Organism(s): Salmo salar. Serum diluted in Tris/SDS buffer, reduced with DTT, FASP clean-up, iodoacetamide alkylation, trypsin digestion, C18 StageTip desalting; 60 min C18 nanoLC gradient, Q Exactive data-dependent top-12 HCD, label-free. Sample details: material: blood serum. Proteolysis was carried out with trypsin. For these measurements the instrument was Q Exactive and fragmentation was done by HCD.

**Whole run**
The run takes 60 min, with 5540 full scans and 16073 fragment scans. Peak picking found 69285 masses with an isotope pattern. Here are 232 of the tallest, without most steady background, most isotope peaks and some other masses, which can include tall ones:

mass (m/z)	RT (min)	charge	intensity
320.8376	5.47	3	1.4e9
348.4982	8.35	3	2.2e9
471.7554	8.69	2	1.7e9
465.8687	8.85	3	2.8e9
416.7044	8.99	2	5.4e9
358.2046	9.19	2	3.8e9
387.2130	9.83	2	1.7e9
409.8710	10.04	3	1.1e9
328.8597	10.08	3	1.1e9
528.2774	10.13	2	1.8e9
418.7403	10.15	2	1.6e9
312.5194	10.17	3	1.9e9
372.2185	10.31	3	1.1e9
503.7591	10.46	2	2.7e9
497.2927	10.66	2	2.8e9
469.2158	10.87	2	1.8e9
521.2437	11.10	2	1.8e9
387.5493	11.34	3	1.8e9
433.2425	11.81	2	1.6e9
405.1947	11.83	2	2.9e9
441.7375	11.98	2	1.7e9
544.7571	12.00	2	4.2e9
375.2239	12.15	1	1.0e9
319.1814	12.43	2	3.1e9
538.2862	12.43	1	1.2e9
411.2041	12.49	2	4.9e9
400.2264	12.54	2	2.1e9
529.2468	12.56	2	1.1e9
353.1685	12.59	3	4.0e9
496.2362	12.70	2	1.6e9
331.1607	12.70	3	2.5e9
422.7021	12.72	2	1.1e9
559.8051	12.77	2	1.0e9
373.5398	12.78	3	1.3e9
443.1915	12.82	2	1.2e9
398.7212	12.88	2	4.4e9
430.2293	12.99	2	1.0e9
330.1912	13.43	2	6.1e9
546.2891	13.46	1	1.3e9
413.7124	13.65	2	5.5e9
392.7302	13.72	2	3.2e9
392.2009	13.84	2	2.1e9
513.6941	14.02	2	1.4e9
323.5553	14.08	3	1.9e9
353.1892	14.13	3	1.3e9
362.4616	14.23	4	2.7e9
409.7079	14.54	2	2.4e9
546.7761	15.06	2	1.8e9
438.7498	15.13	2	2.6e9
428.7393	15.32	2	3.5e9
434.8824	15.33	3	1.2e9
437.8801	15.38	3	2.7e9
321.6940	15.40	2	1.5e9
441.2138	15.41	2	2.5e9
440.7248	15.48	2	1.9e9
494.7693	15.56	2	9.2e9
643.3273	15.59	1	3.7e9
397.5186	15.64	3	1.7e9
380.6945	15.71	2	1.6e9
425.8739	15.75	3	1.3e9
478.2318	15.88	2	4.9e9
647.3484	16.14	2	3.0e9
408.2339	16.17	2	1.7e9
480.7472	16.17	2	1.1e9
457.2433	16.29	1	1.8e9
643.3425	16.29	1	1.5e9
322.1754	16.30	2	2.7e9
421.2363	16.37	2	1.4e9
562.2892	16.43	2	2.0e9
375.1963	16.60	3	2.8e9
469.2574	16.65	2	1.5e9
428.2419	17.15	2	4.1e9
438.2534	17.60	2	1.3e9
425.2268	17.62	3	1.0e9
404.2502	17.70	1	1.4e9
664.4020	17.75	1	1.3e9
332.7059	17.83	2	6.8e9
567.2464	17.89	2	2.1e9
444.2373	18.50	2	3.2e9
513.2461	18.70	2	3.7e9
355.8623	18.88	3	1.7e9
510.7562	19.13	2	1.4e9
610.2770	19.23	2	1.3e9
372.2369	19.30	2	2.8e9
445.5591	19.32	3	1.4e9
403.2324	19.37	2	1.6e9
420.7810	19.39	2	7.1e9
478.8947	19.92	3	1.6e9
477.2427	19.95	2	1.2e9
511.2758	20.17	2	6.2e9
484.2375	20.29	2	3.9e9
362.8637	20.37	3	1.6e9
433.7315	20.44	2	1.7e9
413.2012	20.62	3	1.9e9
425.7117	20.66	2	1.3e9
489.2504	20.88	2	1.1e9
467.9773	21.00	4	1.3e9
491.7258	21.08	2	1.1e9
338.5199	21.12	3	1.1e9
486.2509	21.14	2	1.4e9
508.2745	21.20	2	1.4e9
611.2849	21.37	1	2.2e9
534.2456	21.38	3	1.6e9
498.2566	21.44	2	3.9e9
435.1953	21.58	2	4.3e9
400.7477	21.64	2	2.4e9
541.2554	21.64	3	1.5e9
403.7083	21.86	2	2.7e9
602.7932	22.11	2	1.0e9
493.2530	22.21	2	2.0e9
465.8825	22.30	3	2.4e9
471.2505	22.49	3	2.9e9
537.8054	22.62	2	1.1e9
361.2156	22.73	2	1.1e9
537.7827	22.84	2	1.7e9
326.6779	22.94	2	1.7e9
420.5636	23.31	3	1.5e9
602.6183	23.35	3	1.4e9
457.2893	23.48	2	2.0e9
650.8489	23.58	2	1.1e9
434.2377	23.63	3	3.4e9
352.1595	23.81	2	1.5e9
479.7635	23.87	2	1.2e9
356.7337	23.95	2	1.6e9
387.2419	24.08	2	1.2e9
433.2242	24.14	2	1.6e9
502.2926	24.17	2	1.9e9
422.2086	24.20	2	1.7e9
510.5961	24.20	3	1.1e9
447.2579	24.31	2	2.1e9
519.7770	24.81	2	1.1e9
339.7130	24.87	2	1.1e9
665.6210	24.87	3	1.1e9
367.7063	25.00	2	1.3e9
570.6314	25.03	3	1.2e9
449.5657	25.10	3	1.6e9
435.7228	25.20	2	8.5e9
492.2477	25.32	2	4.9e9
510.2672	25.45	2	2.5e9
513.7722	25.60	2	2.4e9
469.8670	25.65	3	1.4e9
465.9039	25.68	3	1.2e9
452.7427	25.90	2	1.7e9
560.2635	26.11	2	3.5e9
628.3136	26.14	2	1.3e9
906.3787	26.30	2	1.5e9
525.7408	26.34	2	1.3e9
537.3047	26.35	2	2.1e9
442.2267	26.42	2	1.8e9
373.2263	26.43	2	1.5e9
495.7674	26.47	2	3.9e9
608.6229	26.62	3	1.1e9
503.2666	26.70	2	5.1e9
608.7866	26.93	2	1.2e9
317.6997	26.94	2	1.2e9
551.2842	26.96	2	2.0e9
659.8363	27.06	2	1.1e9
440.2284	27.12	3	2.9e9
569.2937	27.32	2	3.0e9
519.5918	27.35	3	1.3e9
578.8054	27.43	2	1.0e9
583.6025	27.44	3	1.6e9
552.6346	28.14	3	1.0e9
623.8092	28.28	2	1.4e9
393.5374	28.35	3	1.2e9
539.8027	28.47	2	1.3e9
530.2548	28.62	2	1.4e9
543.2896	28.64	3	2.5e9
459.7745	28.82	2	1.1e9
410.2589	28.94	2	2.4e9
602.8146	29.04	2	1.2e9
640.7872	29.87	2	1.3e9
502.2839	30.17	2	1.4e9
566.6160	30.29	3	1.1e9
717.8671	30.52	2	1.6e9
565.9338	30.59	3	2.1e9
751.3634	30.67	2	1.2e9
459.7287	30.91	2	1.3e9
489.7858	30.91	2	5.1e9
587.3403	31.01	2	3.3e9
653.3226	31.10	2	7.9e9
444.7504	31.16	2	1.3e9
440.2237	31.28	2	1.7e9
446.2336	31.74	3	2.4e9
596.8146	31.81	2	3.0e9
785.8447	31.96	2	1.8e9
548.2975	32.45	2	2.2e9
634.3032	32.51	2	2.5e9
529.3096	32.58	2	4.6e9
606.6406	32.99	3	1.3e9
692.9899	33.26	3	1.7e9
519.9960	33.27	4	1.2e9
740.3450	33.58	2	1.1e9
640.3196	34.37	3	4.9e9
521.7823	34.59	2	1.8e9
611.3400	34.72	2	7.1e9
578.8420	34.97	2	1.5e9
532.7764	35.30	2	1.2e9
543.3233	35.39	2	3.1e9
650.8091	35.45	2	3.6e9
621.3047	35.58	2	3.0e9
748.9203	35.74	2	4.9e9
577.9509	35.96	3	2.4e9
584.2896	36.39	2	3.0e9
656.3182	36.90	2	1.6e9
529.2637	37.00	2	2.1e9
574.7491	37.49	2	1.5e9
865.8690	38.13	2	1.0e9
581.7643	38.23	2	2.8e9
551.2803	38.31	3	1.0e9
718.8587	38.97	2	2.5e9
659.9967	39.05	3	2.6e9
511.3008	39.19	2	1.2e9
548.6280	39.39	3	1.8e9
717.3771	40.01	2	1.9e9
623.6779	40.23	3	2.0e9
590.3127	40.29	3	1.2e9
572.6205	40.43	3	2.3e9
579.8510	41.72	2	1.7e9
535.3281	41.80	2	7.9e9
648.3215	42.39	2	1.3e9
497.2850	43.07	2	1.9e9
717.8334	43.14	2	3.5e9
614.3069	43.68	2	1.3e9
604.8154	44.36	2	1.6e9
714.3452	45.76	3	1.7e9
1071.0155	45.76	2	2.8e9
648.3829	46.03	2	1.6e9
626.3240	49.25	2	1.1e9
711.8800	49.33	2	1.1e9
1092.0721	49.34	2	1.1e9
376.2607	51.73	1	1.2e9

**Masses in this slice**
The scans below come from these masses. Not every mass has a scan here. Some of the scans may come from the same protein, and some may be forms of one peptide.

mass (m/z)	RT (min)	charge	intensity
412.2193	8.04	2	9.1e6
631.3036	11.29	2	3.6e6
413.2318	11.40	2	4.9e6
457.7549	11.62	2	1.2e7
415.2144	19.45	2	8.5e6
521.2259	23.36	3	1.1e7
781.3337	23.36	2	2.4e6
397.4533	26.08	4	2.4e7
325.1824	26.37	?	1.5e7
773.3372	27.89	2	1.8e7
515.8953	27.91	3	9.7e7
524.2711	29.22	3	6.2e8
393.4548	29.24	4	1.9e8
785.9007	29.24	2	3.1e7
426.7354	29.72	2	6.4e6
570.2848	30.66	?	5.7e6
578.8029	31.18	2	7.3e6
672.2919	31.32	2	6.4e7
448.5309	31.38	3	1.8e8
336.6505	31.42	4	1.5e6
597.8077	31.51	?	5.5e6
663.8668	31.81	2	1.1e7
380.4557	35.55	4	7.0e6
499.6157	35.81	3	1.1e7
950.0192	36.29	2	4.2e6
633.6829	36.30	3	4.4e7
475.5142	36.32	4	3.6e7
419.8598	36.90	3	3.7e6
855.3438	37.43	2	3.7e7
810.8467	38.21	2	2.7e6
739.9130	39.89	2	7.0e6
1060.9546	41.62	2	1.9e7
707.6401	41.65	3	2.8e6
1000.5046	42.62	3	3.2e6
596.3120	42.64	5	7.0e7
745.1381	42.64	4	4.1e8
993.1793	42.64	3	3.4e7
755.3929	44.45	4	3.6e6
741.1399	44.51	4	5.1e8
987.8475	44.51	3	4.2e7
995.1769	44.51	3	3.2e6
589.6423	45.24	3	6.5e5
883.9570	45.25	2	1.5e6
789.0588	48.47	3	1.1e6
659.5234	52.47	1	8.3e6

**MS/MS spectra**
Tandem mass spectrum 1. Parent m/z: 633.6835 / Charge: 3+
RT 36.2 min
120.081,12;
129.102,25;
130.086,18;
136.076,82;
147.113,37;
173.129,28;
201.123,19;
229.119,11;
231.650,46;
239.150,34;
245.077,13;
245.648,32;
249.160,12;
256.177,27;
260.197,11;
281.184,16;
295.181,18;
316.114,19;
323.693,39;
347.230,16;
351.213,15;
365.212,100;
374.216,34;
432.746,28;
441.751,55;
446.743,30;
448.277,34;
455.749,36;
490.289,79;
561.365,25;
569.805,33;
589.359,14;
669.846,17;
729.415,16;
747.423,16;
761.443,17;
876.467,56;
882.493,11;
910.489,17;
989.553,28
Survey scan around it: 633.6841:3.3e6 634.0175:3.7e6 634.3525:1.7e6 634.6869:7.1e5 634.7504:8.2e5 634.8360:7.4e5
Marked peaks:
120.081 b2-NH3++
129.102 y1-H2O
130.086 y1-NH3
136.076 immonium Y
147.113 y1
173.129 int SI-CO
201.123 int SI
229.119 int LD
239.150 b2-NH3
245.077 int DE
245.648 b4++
256.177 b2
260.197 y2
281.184 y5++
295.181 b5++
316.114 int DEA
323.693 b6++
347.230 y3
365.212 b7-H2O++
374.216 b7++
446.743 b8-H2O++
448.277 y4
455.749 b8++
490.289 b4
561.365 y5
569.805 b10++
589.359 b5
669.846 b12++
729.415 b7-H2O
747.423 b7
761.443 y7
876.467 y8
882.493 a8
910.489 b8
989.553 y9
Call: VRPHVGTYLDEAITSIK
How sure: confident

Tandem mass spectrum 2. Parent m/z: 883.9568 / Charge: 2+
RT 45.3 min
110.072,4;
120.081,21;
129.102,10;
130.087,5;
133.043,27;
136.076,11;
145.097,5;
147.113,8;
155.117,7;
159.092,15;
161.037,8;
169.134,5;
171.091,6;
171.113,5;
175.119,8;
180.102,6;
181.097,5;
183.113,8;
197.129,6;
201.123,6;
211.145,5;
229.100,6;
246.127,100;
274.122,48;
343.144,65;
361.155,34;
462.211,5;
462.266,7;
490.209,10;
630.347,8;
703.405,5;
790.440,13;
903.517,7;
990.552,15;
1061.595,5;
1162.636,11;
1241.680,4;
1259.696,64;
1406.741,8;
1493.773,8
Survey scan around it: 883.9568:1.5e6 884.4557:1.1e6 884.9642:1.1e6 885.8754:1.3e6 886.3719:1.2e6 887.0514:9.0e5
Marked peaks:
120.081 immonium F
133.043 a1
175.119 y1
183.113 int IS-H2O
201.123 int IS
246.127 a2
274.122 b2
343.144 b3-H2O
361.155 b3
462.266 y4
490.209 b4-H2O
630.347 y12++
703.405 y6
790.440 y7
903.517 y8
990.552 y9
1061.595 y10
1162.636 y11
1241.680 y12-H2O
1259.696 y12
1406.741 y13
1493.773 y14
Call: C(cam)ISFPTASLSLQSSLR
How sure: confident

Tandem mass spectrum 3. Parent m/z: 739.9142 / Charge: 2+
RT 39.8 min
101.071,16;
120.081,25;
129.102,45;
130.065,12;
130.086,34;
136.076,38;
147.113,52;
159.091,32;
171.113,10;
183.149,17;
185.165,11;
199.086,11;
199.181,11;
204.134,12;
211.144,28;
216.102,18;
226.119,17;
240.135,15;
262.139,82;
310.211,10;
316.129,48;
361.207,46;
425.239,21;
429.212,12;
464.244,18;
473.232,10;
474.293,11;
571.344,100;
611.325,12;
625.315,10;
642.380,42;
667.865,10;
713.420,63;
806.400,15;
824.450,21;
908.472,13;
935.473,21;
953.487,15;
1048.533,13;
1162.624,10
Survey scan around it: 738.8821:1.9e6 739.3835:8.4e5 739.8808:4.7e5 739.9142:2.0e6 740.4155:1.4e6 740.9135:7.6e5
Marked peaks:
101.071 immonium Q
129.102 y1-H2O
130.086 y1-NH3
147.113 y1
171.113 b2
183.149 int PL-CO
211.144 int PL
240.135 b3-H2O
262.139 y2
310.211 int PLV
361.207 y3
425.239 int PLVD
474.293 y4
571.344 y5
642.380 y6
713.420 y7
824.450 y8
935.473 y9-NH3
Call: IGSGLVQE(-h2o)AAPLVDK
How sure: likely
Other contenders: IGS(-h2o)GLVQEAAPLVDK (unlikely)
The peaks do not settle the modification site.

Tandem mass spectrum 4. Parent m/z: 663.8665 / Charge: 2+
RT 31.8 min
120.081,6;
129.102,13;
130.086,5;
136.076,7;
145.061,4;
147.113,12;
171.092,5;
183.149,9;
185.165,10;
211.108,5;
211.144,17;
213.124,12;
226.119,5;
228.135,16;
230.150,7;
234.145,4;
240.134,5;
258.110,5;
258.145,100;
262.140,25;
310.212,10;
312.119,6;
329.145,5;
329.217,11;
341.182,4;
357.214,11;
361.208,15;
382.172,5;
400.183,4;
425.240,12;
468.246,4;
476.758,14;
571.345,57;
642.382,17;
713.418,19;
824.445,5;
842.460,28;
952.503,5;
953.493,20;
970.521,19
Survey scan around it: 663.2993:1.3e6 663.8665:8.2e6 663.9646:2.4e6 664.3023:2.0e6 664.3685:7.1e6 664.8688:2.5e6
Marked peaks:
129.102 y1-H2O
130.086 y1-NH3
145.061 b2
147.113 y1
183.149 int PL-CO
211.144 int PL
228.135 int VQ
230.150 a3
240.134 b3-H2O
258.110 int QE
258.145 b3
262.140 y2
310.212 int PLV
329.145 int QEA
329.217 a4
357.214 b4
361.208 y3
400.183 int QEAA
425.240 int PLVD
468.246 b5-NH3
476.758 y9-H2O++
571.345 y5
642.382 y6
713.418 y7
824.445 y8-H2O
842.460 y8
952.503 y9-H2O
953.493 y9-NH3
970.521 y9
Call: SGLVQEAAPLVDK
How sure: confident

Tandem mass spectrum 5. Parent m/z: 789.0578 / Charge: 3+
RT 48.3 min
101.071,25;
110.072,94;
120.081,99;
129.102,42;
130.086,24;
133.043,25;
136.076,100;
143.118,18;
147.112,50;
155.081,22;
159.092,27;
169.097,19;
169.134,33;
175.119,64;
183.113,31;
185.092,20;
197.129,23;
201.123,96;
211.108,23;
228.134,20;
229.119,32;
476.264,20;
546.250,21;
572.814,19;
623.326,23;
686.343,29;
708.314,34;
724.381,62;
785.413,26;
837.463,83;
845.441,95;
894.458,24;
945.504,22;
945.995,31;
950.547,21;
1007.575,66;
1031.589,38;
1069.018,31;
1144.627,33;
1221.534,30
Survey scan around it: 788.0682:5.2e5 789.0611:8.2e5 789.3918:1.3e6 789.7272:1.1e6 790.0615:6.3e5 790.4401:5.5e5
Marked peaks: -
Call: unidentified

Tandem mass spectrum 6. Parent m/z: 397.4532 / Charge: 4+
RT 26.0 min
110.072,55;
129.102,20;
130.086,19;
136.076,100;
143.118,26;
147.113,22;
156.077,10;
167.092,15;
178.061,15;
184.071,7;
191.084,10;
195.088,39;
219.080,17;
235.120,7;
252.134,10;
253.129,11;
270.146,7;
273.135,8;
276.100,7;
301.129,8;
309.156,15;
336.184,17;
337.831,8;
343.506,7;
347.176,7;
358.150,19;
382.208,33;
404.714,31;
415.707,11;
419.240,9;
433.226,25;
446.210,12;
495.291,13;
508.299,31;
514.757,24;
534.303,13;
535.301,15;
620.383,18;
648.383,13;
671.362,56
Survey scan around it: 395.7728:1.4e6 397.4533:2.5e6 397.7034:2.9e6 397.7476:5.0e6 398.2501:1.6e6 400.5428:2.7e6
Marked peaks:
110.072 immonium H
136.076 immonium Y
156.077 y1
167.092 int GH-CO
191.084 a2
195.088 int GH
219.080 b2
235.120 y2-H2O
253.129 y2
270.146 y6+++
273.135 int HY-CO
276.100 b3
301.129 int HY
336.184 y5++
343.506 y8+++
358.150 int YGH
382.208 b5-CH4SO
404.714 y6++
419.240 int YVR
433.226 y7++
446.210 b5
495.291 b6-CH4SO
508.299 y4
514.757 y8++
671.362 y5
Call: M(ox)AGLGLYGHYVRPH
How sure: confident

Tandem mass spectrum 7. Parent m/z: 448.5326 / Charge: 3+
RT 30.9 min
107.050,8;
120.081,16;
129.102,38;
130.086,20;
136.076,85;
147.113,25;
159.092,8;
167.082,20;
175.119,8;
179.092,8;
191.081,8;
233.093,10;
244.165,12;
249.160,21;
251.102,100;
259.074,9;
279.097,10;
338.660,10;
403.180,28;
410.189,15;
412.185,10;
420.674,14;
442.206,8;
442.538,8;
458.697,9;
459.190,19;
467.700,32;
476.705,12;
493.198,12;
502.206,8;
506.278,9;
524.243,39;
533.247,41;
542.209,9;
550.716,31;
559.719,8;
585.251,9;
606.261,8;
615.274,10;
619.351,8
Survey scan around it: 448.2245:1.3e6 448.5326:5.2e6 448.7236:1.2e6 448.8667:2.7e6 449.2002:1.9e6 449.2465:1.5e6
Marked peaks:
129.102 y1-H2O
130.086 y1-NH3
136.076 immonium Y
147.113 y1
244.165 y2
251.102 a2
279.097 b2
403.180 y7-H2O++
410.189 y10+++
412.185 y7++
442.538 p-H2O+++
467.700 y8-H2O++
476.705 y8++
524.243 y9-H2O++
533.247 y9++
606.261 y10-NH3++
Call: DYIEELQGNPK, carrying a potassium ion in place of a proton (+37.956 Da) at an undetermined site
How sure: probable

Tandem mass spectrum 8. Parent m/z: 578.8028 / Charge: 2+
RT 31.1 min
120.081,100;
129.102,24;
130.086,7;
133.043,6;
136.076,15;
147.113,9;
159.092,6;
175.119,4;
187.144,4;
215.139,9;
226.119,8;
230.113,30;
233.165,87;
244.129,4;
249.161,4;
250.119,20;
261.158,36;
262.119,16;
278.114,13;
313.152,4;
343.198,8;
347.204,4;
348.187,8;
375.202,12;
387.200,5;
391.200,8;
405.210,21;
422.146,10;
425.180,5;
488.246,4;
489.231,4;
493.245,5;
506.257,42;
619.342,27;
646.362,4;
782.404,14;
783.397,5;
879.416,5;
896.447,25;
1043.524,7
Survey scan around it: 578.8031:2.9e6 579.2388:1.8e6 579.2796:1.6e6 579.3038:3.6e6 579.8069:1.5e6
Marked peaks:
120.081 immonium F
129.102 y1-H2O
130.086 y1-NH3
136.076 immonium Y
147.113 y1
187.144 int IT-CO
215.139 int IT
233.165 a2
244.129 y2-NH3
250.119 int NY-CO
261.158 b2
262.119 int FN
278.114 int NY
347.204 a3
348.187 y3
375.202 b3
387.200 y4-H2O
391.200 int NYI
405.210 y4
425.180 int FNY
488.246 y5-H2O
489.231 y5-NH3
506.257 y5
619.342 y6
782.404 y7
879.416 b8-NH3
896.447 b8
1043.524 y9
Call: LFNYITGSNK
How sure: confident

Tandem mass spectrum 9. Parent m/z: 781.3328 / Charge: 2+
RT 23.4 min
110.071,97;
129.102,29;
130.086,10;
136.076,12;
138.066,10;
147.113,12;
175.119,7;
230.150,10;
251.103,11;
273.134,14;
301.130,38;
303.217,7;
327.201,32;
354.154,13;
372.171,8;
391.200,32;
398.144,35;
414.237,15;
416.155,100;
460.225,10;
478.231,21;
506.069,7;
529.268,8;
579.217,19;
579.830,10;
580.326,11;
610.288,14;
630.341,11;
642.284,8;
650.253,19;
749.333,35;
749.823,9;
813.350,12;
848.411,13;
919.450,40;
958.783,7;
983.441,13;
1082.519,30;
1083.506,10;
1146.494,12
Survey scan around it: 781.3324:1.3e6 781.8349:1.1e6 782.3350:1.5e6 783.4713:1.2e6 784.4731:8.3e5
Marked peaks:
110.071 immonium H
129.102 y1-H2O
130.086 y1-NH3
136.076 immonium Y
147.113 y1
230.150 y2-CH4SO
251.103 a2
273.134 int YH-CO
301.130 int YH
327.201 y3-CH4SO
391.200 y3
398.144 b3-H2O
416.155 b3
460.225 y4-H2O
478.231 y4
579.217 b4
610.288 y11-CH4SO++
642.284 y11++
650.253 b5
749.333 b6
813.350 y7
848.411 y8-CH4SO
919.450 y9-CH4SO
983.441 y9
1146.494 y10
Call: DYHYAVGYDSPM(ox)K
How sure: confident

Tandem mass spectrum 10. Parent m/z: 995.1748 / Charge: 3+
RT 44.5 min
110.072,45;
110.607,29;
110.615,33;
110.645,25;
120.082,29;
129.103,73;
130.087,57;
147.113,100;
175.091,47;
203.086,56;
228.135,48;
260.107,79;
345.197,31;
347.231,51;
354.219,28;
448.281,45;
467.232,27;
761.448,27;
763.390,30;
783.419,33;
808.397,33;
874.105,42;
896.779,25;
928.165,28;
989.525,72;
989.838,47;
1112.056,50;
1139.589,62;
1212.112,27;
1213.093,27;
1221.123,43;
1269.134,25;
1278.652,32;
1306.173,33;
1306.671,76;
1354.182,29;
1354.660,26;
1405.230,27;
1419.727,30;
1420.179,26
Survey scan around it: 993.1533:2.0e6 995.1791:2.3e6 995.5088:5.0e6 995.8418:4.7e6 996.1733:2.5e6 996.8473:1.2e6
Marked peaks:
110.072 immonium H
129.103 y1-H2O
130.087 y1-NH3
147.113 y1
175.091 a2
203.086 b2
228.135 int GLG
260.107 b3
347.231 y3
448.281 y4
761.448 y7
763.390 b8
1112.056 b20++
1139.589 y20++
1212.112 y21-H2O++
1221.123 y21++
1269.134 y22-NH3++
1306.173 y23++
1306.671 y23++ iso1
Call: MAGLGLYGHYVRPHVGTYLDEAITSIK + a sodium ion in place of a proton (+21.982 Da) (site open)
How sure: possible

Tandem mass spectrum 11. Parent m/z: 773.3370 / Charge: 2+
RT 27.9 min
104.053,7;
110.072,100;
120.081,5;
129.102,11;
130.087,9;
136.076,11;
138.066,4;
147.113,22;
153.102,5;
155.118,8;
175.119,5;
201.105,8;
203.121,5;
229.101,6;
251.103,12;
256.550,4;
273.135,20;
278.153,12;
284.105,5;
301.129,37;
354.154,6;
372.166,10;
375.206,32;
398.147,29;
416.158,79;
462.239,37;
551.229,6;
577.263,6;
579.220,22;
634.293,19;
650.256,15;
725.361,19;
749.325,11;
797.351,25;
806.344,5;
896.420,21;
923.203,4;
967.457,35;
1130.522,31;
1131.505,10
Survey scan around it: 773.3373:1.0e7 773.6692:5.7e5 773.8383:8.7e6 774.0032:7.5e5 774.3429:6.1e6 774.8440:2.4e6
Against scan 9, the neutral mass is about 15.99 Da lighter. Shared peaks include scan 9's b3, b4, b5, b6 and y1. Moved by the same mass: that scan's y3 to 375.206, y4 to 462.239, y7 to 797.351, y9 to 967.457, y10 to 1130.522.
Marked peaks:
104.053 immonium M
110.072 immonium H
129.102 y1-H2O
130.087 y1-NH3
136.076 immonium Y
147.113 y1
201.105 int PM-CO
229.101 int PM
251.103 a2
273.135 int YH-CO
278.153 y2
301.129 int YH
372.166 int HYA
375.206 y3
398.147 b3-H2O
416.158 b3
462.239 y4
551.229 a4
577.263 y5
579.220 b4
634.293 y11++
650.256 b5
749.325 b6
797.351 y7
806.344 b7
896.420 y8
967.457 y9
1130.522 y10
Call: DYHYAVGYDSPMK
How sure: confident

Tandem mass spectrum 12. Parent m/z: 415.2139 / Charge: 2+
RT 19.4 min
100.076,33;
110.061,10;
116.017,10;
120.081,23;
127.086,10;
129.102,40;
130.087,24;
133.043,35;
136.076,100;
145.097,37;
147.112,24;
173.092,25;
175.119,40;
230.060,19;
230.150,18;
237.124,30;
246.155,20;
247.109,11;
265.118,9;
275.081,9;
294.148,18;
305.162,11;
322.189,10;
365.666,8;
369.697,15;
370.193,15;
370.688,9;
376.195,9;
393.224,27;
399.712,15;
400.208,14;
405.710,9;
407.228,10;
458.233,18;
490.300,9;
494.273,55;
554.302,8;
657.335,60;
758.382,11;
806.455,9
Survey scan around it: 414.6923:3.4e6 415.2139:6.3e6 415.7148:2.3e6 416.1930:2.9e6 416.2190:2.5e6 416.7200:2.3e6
Marked peaks:
120.081 immonium F
136.076 immonium Y
145.097 a2
173.092 b2
175.119 y1
237.124 int TY-CO
247.109 int TY-H2O
265.118 int TY
305.162 y2-NH3
322.189 y2
370.688 y6-H2O++
376.195 y3-NH3
393.224 y3
494.273 y4
657.335 y5
758.382 y6
Call: ATYTAFR
How sure: confident

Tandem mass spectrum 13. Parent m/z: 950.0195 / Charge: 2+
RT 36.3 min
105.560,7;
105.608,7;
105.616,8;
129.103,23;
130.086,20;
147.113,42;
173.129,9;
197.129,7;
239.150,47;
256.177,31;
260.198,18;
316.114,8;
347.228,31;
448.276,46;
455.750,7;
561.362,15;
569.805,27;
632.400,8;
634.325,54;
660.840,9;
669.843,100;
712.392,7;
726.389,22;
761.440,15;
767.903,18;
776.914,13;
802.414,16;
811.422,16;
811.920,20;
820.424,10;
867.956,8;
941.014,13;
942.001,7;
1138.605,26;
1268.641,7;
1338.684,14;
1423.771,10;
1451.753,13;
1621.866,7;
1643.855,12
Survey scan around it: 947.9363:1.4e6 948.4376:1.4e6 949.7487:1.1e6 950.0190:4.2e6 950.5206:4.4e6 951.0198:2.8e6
Same neutral mass as scan 1, in a different charge state and at about the same time. Recurring here: scan 1's b10++, b12++, y1, y2, y3, y4, y5 and y7.
Marked peaks:
129.103 y1-H2O
130.086 y1-NH3
147.113 y1
239.150 b2-NH3
256.177 b2
260.198 y2
316.114 int DEA
347.228 y3
448.276 y4
455.750 b8++
561.362 y5
569.805 b10++
632.400 y6
634.325 b11++
660.840 b12-H2O++
669.843 b12++
726.389 b13++
761.440 y7
767.903 b14-H2O++
776.914 b14++
811.422 b15-H2O++
811.920 b15-NH3++
820.424 b15++
867.956 b16-H2O++
941.014 p-H2O++
1138.605 b10
1338.684 b12
1423.771 a13
1451.753 b13
1643.855 y15
Call: VRPHVGTYLDEAITSIK
How sure: confident

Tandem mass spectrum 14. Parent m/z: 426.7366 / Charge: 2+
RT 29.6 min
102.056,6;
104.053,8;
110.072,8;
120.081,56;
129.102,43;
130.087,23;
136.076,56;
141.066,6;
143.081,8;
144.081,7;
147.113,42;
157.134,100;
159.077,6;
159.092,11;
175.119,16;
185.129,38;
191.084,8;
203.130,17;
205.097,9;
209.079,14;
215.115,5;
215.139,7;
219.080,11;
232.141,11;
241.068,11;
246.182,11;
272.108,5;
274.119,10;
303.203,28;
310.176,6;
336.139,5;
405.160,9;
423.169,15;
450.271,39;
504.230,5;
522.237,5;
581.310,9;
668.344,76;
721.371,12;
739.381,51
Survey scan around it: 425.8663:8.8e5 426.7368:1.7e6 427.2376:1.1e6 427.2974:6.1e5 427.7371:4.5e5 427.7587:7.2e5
Marked peaks:
104.053 immonium M
120.081 immonium F
129.102 y1-H2O
130.087 y1-NH3
141.066 int AS-H2O
147.113 y1
157.134 a2
159.077 int AS
185.129 b2
191.084 int SM-CO
205.097 int FG
219.080 int SM
246.182 y2
303.203 y3
336.139 int MFG
423.169 int SMFG
450.271 y4
581.310 y5
668.344 y6
721.371 y7-H2O
739.381 y7
Call: LASMFGVK
How sure: confident

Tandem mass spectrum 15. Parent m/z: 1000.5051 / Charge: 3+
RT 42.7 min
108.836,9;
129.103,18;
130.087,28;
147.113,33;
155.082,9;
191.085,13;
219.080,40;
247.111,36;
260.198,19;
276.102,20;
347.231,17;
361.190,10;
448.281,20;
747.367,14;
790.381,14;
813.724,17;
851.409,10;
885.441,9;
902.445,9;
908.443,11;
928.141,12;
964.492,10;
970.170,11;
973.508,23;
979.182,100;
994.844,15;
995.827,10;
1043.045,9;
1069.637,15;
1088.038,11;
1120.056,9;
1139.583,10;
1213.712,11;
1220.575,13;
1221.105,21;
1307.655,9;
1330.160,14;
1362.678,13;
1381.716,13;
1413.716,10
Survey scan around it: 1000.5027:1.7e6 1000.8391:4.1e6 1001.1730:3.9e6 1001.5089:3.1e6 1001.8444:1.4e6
Marked peaks:
129.103 y1-H2O
130.087 y1-NH3
147.113 y1
155.082 b2-CH4SO
191.085 a2
219.080 b2
260.198 y2
276.102 b3
347.231 y3
448.281 y4
979.182 p-CH4SO+++
994.844 p-NH3+++
1139.583 y20++
1221.105 y21++
1413.716 b13-H2O
Call: M(ox)AGLGLYGHYVRPHVGTYLDEAITSIK with a sodium ion in place of a proton (+21.982 Da) (unlocalised)
How sure: possible

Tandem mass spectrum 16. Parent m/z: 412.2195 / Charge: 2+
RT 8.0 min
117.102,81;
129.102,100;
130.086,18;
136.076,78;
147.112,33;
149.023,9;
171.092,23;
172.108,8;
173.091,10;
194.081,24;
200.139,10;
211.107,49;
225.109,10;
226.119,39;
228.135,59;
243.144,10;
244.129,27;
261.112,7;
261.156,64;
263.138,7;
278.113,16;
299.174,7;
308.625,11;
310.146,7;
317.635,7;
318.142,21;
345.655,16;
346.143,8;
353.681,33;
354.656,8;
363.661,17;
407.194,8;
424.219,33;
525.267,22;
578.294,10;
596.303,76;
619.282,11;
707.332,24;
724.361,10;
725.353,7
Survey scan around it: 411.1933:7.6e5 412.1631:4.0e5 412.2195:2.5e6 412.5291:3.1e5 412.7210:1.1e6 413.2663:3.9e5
Marked peaks:
129.102 y1-H2O
130.086 y1-NH3
136.076 immonium Y
147.112 y1
173.091 int AT
200.139 a2
211.107 b2-NH3
228.135 b2
243.144 y2-H2O
244.129 y2-NH3
261.156 y2
263.138 y4++
278.113 int YN
299.174 b3
353.681 y6-H2O++
407.194 y3-NH3
424.219 y3
525.267 y4
578.294 y5-H2O
596.303 y5
707.332 y6-NH3
724.361 y6
Call: VQATYNK
How sure: confident

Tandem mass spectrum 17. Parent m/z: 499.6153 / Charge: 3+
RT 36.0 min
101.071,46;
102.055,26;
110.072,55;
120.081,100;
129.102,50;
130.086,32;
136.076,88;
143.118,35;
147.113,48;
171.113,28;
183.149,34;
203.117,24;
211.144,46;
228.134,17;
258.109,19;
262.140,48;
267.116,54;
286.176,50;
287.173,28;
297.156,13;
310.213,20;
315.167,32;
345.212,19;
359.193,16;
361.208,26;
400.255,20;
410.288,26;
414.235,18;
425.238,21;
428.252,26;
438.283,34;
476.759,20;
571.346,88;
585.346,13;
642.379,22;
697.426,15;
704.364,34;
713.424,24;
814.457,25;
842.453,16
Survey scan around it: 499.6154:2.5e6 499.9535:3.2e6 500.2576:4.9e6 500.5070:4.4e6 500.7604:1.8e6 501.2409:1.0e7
Against scan 4, this peptide measures about 170.11 Da heavier. Recurring here: that scan's y1, y2, y3, y5, y6 and y7. Moved by the same mass: scan 4's b2 to 315.167 (b4 here), b3 to 428.252 (b5 here).
Marked peaks:
101.071 immonium Q
102.055 immonium E
129.102 y1-H2O
130.086 y1-NH3
143.118 a2
147.113 y1
171.113 b2
262.140 y2
286.176 y5++
287.173 a4
297.156 b4-H2O
310.213 int PLV
315.167 b4
361.208 y3
400.255 a5
425.238 int PLVD
428.252 b5
476.759 y9-H2O++
571.346 y5
642.379 y6
713.424 y7
Call: IGSGLVQEAAPLVDK
How sure: confident

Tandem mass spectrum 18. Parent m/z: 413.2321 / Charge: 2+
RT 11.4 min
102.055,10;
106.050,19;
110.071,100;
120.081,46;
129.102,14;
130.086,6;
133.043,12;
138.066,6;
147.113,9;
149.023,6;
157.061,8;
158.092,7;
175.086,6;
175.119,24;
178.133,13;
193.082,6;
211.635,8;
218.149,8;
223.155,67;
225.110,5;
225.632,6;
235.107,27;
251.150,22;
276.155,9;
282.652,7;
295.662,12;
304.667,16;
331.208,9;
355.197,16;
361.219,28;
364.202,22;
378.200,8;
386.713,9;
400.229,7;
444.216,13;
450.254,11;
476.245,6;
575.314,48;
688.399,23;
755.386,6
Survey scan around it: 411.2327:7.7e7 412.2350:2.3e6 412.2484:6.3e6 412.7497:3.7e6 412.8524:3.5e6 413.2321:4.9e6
Marked peaks:
110.071 immonium H
158.092 y1-NH3
175.119 y1
223.155 a2
251.150 b2
361.219 y3
476.245 y4
575.314 y5
688.399 y6
Call: HIVDSVR
How sure: confident

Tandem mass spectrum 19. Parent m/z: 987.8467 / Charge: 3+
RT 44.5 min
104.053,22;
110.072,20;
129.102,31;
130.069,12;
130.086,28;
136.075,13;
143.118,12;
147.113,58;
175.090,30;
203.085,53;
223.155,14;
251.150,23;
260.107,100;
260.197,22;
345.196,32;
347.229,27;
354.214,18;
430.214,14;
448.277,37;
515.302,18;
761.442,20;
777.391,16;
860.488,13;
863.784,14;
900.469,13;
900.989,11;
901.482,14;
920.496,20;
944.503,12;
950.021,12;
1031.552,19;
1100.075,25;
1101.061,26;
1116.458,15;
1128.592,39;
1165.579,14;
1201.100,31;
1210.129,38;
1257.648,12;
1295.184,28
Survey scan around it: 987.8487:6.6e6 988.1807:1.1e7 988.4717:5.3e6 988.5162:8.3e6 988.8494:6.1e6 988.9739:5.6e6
Compared with scan 1, this peptide measures about 1062.49 Da heavier. Shared peaks include that scan's y1, y2, y3, y4 and y7. Shifted by that mass, divided by the ion's charge: scan 1's b10++ to 1101.061 (b20++ here), b12++ to 1201.100 (b22++ here).
Marked peaks:
104.053 immonium M
110.072 immonium H
129.102 y1-H2O
130.086 y1-NH3
136.075 immonium Y
147.113 y1
175.090 a2
203.085 b2
260.107 b3
260.197 y2
347.229 y3
430.214 b5
448.277 y4
761.442 y7
901.482 y24+++
920.496 y25+++
950.021 y17++
1031.552 y18++
1100.075 y19++
1101.061 b20++
1128.592 y20++
1165.579 b21++
1201.100 b22++
1210.129 y21++
1257.648 b23++
1295.184 y23++
Call: MAGLGLYGHYVRPHVGTYLDEAITSIK
How sure: confident

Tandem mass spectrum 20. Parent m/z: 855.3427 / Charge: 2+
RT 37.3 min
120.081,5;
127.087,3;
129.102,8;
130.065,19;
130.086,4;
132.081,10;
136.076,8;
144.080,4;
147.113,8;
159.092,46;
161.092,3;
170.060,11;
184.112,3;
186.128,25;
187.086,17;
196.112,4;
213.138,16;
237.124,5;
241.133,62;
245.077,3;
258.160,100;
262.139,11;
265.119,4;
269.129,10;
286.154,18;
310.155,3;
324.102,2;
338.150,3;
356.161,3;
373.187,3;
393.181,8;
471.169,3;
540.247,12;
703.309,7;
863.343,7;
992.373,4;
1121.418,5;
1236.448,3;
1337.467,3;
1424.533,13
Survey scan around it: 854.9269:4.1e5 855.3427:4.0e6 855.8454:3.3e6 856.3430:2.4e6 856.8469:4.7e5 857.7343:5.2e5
Marked peaks:
120.081 immonium F
129.102 y1-H2O
130.086 y1-NH3
136.076 immonium Y
147.113 y1
159.092 immonium W
245.077 int DE
258.160 a2
262.139 y2
286.154 b2
324.102 int C(cam)Y
373.187 b3
393.181 y3
471.169 int C(cam)YF
540.247 y4
703.309 y5
863.343 y6
992.373 y7
1121.418 y8
1236.448 y9
1424.533 y11
Call: WVSTDEEC(cam)YFMDK
How sure: confident

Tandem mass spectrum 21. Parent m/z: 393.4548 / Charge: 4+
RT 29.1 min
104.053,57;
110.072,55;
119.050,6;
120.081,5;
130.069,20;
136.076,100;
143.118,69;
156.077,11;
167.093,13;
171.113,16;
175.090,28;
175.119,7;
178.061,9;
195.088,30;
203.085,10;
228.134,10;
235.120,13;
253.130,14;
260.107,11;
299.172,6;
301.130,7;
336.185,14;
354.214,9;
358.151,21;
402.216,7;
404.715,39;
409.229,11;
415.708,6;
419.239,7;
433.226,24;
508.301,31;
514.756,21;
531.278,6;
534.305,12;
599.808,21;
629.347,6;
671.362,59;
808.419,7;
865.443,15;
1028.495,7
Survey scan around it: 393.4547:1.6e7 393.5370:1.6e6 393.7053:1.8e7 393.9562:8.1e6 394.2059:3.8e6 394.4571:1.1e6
Against scan 6, this peptide measures about 15.99 Da lighter. The peaks in common include that scan's y1, y2, y4, y5, y5++, y6++, y7++ and y8++. Shifted by that mass: that scan's b2 to 203.085, b3 to 260.107.
Marked peaks:
104.053 immonium M
110.072 immonium H
136.076 immonium Y
143.118 int GL-CO
156.077 y1
167.093 int GH-CO
171.113 int GL
175.090 a2
195.088 int GH
203.085 b2
228.134 int GLG
235.120 y2-H2O
253.130 y2
260.107 b3
299.172 int AGLG
301.130 int HY
336.185 y5++
358.151 int YGH
404.715 y6++
409.229 y3
419.239 int YVR
433.226 y7++
508.301 y4
514.756 y8++
599.808 y10++
671.362 y5
808.419 y6
865.443 y7
1028.495 y8
Call: MAGLGLYGHYVRPH
How sure: confident

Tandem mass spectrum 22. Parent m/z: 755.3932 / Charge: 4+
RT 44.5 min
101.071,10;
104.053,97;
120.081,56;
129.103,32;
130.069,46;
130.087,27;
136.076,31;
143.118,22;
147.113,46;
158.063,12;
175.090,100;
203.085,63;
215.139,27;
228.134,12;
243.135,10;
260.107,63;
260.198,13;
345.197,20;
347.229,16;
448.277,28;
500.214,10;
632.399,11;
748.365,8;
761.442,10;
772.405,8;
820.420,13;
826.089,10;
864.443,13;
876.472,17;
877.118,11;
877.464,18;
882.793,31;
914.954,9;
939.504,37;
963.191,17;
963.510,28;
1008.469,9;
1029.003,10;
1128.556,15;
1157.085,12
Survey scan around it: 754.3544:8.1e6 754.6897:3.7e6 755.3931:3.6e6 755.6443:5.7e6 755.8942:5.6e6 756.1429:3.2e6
Marked peaks:
104.053 immonium M
129.103 y1-H2O
130.087 y1-NH3
136.076 immonium Y
147.113 y1
175.090 a2
203.085 b2
215.139 int IT
228.134 int GLG
260.107 b3
260.198 y2
347.229 y3
448.277 y4
632.399 y6
761.442 y7
826.089 y21+++
876.472 y8
882.793 y23+++
939.504 y25+++
Call: MAGLGLYGHYVRPH(cam)VGTYLDEAITSIK
How sure: unlikely
Other contenders: MAGLGLYGH(cam)YVRPHVGTYLDEAITSIK (unlikely)
The peaks do not settle the modification site.

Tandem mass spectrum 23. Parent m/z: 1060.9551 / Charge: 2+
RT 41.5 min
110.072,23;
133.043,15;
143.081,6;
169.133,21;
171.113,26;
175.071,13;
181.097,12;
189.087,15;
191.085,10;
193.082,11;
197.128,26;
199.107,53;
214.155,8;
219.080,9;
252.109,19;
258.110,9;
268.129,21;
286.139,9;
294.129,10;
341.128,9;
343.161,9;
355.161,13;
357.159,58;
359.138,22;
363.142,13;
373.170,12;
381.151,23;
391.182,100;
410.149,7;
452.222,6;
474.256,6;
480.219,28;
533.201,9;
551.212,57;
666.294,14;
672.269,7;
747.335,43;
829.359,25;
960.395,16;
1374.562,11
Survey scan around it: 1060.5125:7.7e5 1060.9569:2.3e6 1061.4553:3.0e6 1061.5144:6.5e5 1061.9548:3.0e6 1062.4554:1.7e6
Marked peaks:
110.072 immonium H
133.043 immonium C(cam)
169.133 int PV-CO
171.113 int PT-CO
175.071 y2-H2O
181.097 int PT-H2O
189.087 int TS
193.082 y2
197.128 int PV
199.107 int PT
252.109 b2
268.129 int VEG-H2O
286.139 int VEG
294.129 y3
341.128 int C(cam)PT-H2O
343.161 int NEV
357.159 int PVC(cam)
359.138 int C(cam)PT
363.142 b3-H2O
373.170 y4-H2O
381.151 b3
391.182 y4
452.222 a4
480.219 b4
533.201 y5-H2O
551.212 y5
666.294 b5
747.335 y7
829.359 b6
960.395 b7
1374.562 b11
Call: HNEVWYMVEGEPVC(cam)PTSS
How sure: confident

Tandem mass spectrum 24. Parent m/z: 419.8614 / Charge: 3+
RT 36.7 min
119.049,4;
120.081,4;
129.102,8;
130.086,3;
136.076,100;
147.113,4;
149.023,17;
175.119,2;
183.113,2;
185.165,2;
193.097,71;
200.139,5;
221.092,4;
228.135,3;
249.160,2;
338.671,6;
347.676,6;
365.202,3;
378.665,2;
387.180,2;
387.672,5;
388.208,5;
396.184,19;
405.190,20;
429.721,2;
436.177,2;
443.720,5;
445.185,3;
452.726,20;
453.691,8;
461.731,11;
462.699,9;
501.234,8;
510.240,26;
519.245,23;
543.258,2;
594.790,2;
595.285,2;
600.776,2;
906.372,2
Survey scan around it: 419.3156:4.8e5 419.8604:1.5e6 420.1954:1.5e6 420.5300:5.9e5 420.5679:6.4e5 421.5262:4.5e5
Marked peaks: -
Call: unidentified

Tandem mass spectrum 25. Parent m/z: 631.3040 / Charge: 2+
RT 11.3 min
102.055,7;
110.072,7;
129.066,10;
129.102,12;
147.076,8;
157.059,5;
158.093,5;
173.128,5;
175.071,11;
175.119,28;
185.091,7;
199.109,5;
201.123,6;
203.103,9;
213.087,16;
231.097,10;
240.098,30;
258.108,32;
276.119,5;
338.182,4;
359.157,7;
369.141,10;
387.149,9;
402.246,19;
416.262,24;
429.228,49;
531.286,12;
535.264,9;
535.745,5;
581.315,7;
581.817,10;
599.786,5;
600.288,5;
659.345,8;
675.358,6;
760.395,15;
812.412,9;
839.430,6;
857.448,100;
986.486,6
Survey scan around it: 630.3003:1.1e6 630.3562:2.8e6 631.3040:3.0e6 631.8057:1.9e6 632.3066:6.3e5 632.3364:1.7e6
Marked peaks:
102.055 immonium E
129.066 int GA
147.076 a2
157.059 b2-H2O
158.093 y1-NH3
175.071 b2
175.119 y1
199.109 int PT
203.103 int TE-CO
213.087 int TE-H2O
231.097 int TE
258.108 b3-H2O
276.119 b3
359.157 int TQE
387.149 b4-H2O
402.246 y4
429.228 y8++
531.286 y5
535.264 y10-H2O++
659.345 y6
760.395 y7
839.430 y8-H2O
857.448 y8
986.486 y9
Call: SSTEPTQEGAVR
How sure: confident

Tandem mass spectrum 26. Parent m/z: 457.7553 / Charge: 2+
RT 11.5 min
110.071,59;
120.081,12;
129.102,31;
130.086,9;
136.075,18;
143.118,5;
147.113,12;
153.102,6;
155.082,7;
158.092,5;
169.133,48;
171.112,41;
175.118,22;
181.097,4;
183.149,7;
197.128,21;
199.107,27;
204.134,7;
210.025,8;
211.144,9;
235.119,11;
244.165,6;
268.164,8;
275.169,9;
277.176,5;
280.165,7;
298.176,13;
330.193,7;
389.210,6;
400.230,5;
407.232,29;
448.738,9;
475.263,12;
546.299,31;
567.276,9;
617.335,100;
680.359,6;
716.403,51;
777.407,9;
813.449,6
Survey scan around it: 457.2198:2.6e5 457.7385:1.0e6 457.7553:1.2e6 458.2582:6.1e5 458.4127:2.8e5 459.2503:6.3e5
Marked peaks:
158.092 y1-NH3
169.133 int PV-CO
171.112 a2
175.118 y1
181.097 b2-H2O
197.128 int PV
199.107 b2
268.164 int PVA
280.165 b3-H2O
298.176 b3
407.232 y8++
475.263 y4
546.299 y5
617.335 y6
716.403 y7
813.449 y8
Call: TPVAANSVR
How sure: confident
Further peaks fit a co-eluting peptide: HPLYEAGK, charge 2, m/z 457.74; its peaks: y1 147.113, y2 204.134, b2 235.119, y3 275.169, y5 567.276, y6 680.359, y7 777.407

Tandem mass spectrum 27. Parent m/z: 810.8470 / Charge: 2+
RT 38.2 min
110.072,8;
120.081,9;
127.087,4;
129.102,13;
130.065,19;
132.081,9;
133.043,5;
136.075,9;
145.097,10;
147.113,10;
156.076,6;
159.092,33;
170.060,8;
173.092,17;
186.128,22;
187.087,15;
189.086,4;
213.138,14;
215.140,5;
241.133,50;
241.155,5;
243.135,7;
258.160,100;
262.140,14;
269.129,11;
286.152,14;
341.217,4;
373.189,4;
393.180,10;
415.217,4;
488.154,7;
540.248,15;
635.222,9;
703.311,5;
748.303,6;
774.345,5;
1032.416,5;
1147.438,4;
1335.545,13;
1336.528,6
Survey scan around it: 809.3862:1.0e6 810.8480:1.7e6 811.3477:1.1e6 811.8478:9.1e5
Marked peaks:
120.081 immonium F
129.102 y1-H2O
136.075 immonium Y
147.113 y1
159.092 immonium W
189.086 int ST
258.160 a2
262.140 y2
286.152 b2
373.189 b3
393.180 y3
540.248 y4
703.311 y5
774.345 y6
1335.545 y11
Call: WVSTDEEAYFMDK
How sure: confident

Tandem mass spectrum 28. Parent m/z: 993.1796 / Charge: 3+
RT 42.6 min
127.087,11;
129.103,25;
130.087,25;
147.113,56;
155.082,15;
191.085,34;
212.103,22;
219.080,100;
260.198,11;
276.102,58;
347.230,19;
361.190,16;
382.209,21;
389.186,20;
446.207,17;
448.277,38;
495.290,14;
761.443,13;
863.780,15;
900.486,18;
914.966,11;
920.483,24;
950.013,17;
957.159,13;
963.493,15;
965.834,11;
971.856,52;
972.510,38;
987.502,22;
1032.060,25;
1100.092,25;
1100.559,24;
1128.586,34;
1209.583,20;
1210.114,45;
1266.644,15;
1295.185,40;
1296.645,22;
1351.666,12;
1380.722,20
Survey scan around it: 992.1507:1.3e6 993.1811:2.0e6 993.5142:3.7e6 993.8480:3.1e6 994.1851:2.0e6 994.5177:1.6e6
Relative to scan 19, this peptide measures about 16.00 Da heavier. Recurring here: scan 19's y3, y4, y7, y17++, y19++, y20++, y21++ and y23++. Shifted by that mass: scan 19's b2 to 219.080, b3 to 276.102, b5 to 446.207.
Marked peaks:
129.103 y1-H2O
130.087 y1-NH3
147.113 y1
155.082 b2-CH4SO
191.085 a2
212.103 b3-CH4SO
219.080 b2
260.198 y2
276.102 b3
347.230 y3
361.190 a4
382.209 b5-CH4SO
389.186 b4
446.207 b5
448.277 y4
495.290 b6-CH4SO
761.443 y7
900.486 y16++
950.013 y17++
987.502 p-NH3+++
1100.092 y19++
1128.586 y20++
1210.114 y21++
1295.185 y23++
Call: M(ox)AGLGLYGHYVRPHVGTYLDEAITSIK
How sure: confident

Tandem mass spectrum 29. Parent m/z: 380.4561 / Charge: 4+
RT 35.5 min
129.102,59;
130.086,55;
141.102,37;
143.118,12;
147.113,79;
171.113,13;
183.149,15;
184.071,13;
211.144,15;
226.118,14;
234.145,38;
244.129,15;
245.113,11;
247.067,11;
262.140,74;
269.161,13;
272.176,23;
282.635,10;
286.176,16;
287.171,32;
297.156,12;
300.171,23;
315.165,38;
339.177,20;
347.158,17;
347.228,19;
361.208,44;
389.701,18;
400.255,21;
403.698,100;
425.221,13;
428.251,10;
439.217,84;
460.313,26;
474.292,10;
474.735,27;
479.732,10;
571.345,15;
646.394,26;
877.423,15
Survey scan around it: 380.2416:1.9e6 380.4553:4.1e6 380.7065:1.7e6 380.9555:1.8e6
Compared with scan 17, this peptide measures about 21.97 Da heavier. Shared peaks include scan 17's b2, b4, b5, y1, y2, y3, y5 and y5++.
Marked peaks:
129.102 y1-H2O
130.086 y1-NH3
143.118 a2
147.113 y1
171.113 b2
244.129 y2-H2O
245.113 y2-NH3
262.140 y2
286.176 y5++
287.171 a4
297.156 b4-H2O
315.165 b4
361.208 y3
400.255 a5
428.251 b5
474.292 y4
571.345 y5
Call: IGSGLVQEAAPLVDK, carrying a sodium ion in place of a proton (+21.982 Da) at an undetermined site
How sure: probable

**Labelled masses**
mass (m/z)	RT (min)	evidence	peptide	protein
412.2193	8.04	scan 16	VQATYNK	HEBP2
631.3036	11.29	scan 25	SSTEPTQEGAVR	LG3BP
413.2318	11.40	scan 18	HIVDSVR	Transketolase (A0ABM3D135)
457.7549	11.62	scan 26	TPVAANSVR	Zona pellucida sperm-binding protein 3 (A0A1S3KPB9)
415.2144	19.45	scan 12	ATYTAFR	a variant or close relative of HEBP2
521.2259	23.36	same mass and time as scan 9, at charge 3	DYHYAVGYDSPM(ox)K	HEBP2
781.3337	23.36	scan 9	DYHYAVGYDSPM(ox)K	HEBP2
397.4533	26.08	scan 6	M(ox)AGLGLYGHYVRPH	Apolipoprotein A-II (A0A1S3RYP1)
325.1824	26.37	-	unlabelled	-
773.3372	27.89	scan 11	DYHYAVGYDSPMK	HEBP2
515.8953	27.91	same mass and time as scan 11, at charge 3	DYHYAVGYDSPMK	HEBP2
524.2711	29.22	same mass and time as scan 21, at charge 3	MAGLGLYGHYVRPH	Apolipoprotein A-II (A0A1S3RYP1)
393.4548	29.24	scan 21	MAGLGLYGHYVRPH	Apolipoprotein A-II (A0A1S3RYP1)
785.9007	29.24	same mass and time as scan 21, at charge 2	MAGLGLYGHYVRPH	Apolipoprotein A-II (A0A1S3RYP1)
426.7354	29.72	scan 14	LASMFGVK	LG3BP
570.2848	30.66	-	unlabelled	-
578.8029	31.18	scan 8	LFNYITGSNK	a variant or close relative of HEBP2
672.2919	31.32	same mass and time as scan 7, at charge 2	DYIEELQGNPK and a potassium ion in place of a proton (+37.956 Da), position not fixed by the fragments	Apolipoprotein A-II (A0A1S3RYP1)
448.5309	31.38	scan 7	DYIEELQGNPK and a potassium ion in place of a proton (+37.956 Da), position not fixed by the fragments	Apolipoprotein A-II (A0A1S3RYP1)
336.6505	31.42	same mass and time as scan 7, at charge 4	DYIEELQGNPK with a potassium ion in place of a proton (+37.956 Da) (unlocalised)	Apolipoprotein A-II (A0A1S3RYP1)
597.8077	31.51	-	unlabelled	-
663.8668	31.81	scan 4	SGLVQEAAPLVDK	Apolipoprotein A-II (A0A1S3RYP1)
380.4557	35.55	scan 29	IGSGLVQEAAPLVDK, carrying a sodium ion in place of a proton (+21.982 Da) at an undetermined site	Apolipoprotein A-II (A0A1S3RYP1)
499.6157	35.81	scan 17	IGSGLVQEAAPLVDK	Apolipoprotein A-II (A0A1S3RYP1)
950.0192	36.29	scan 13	VRPHVGTYLDEAITSIK	Apolipoprotein A-II (A0A1S3RYP1)
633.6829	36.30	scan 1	VRPHVGTYLDEAITSIK	Apolipoprotein A-II (A0A1S3RYP1)
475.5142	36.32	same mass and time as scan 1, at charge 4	VRPHVGTYLDEAITSIK	Apolipoprotein A-II (A0A1S3RYP1)
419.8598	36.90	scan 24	unlabelled	-
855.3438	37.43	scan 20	WVSTDEEC(cam)YFMDK	HEBP2
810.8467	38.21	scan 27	WVSTDEEAYFMDK	a variant or close relative of HEBP2
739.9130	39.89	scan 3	IGSGLVQE(-h2o)AAPLVDK (site uncertain)	Apolipoprotein A-II (A0A1S3RYP1)
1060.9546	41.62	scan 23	HNEVWYMVEGEPVC(cam)PTSS	HEBP2
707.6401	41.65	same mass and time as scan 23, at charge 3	HNEVWYMVEGEPVC(cam)PTSS	HEBP2
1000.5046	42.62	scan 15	M(ox)AGLGLYGHYVRPHVGTYLDEAITSIK + a sodium ion in place of a proton (+21.982 Da) (site open) (only a guess)	Apolipoprotein A-II (A0A1S3RYP1), if the peptide is right
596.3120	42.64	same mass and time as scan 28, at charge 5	M(ox)AGLGLYGHYVRPHVGTYLDEAITSIK	Apolipoprotein A-II (A0A1S3RYP1)
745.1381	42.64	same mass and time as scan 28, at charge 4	M(ox)AGLGLYGHYVRPHVGTYLDEAITSIK	Apolipoprotein A-II (A0A1S3RYP1)
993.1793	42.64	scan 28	M(ox)AGLGLYGHYVRPHVGTYLDEAITSIK	Apolipoprotein A-II (A0A1S3RYP1)
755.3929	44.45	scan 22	MAGLGLYGHYVRPH(cam)VGTYLDEAITSIK (only a guess)	Apolipoprotein A-II (A0A1S3RYP1), if the peptide is right
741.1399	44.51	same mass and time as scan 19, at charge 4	MAGLGLYGHYVRPHVGTYLDEAITSIK	Apolipoprotein A-II (A0A1S3RYP1)
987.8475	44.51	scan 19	MAGLGLYGHYVRPHVGTYLDEAITSIK	Apolipoprotein A-II (A0A1S3RYP1)
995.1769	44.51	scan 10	MAGLGLYGHYVRPHVGTYLDEAITSIK, carrying a sodium ion in place of a proton (+21.982 Da) at an undetermined site (only a guess)	Apolipoprotein A-II (A0A1S3RYP1), if the peptide is right
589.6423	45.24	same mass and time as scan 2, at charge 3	C(cam)ISFPTASLSLQSSLR	LG3BP
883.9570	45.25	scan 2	C(cam)ISFPTASLSLQSSLR	LG3BP
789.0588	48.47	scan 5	unlabelled	-
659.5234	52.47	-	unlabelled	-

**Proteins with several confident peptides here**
- Scans 1, 3, 4, 6, 7, 13, 17, 19, 21, 28 and 29: 6 peptides of Apolipoprotein A-II (LOC106605687, A0A1S3RYP1). These scans cover residues 114-124, 131-145 and 148-174 of its 185 residues. Scans 10, 15 and 22 may belong here too.
- Scans 2, 14 and 25: 3 peptides of Galectin-3-binding protein (LG3BP, B5X3W8). These scans cover residues 30-41, 258-265 and 519-534 of its 597 residues.
- Scans 8, 9, 11, 12, 16, 20, 23 and 27: 7 peptides of Heme-binding protein 1 (HEBP2, B5XAZ1) or of its close relatives.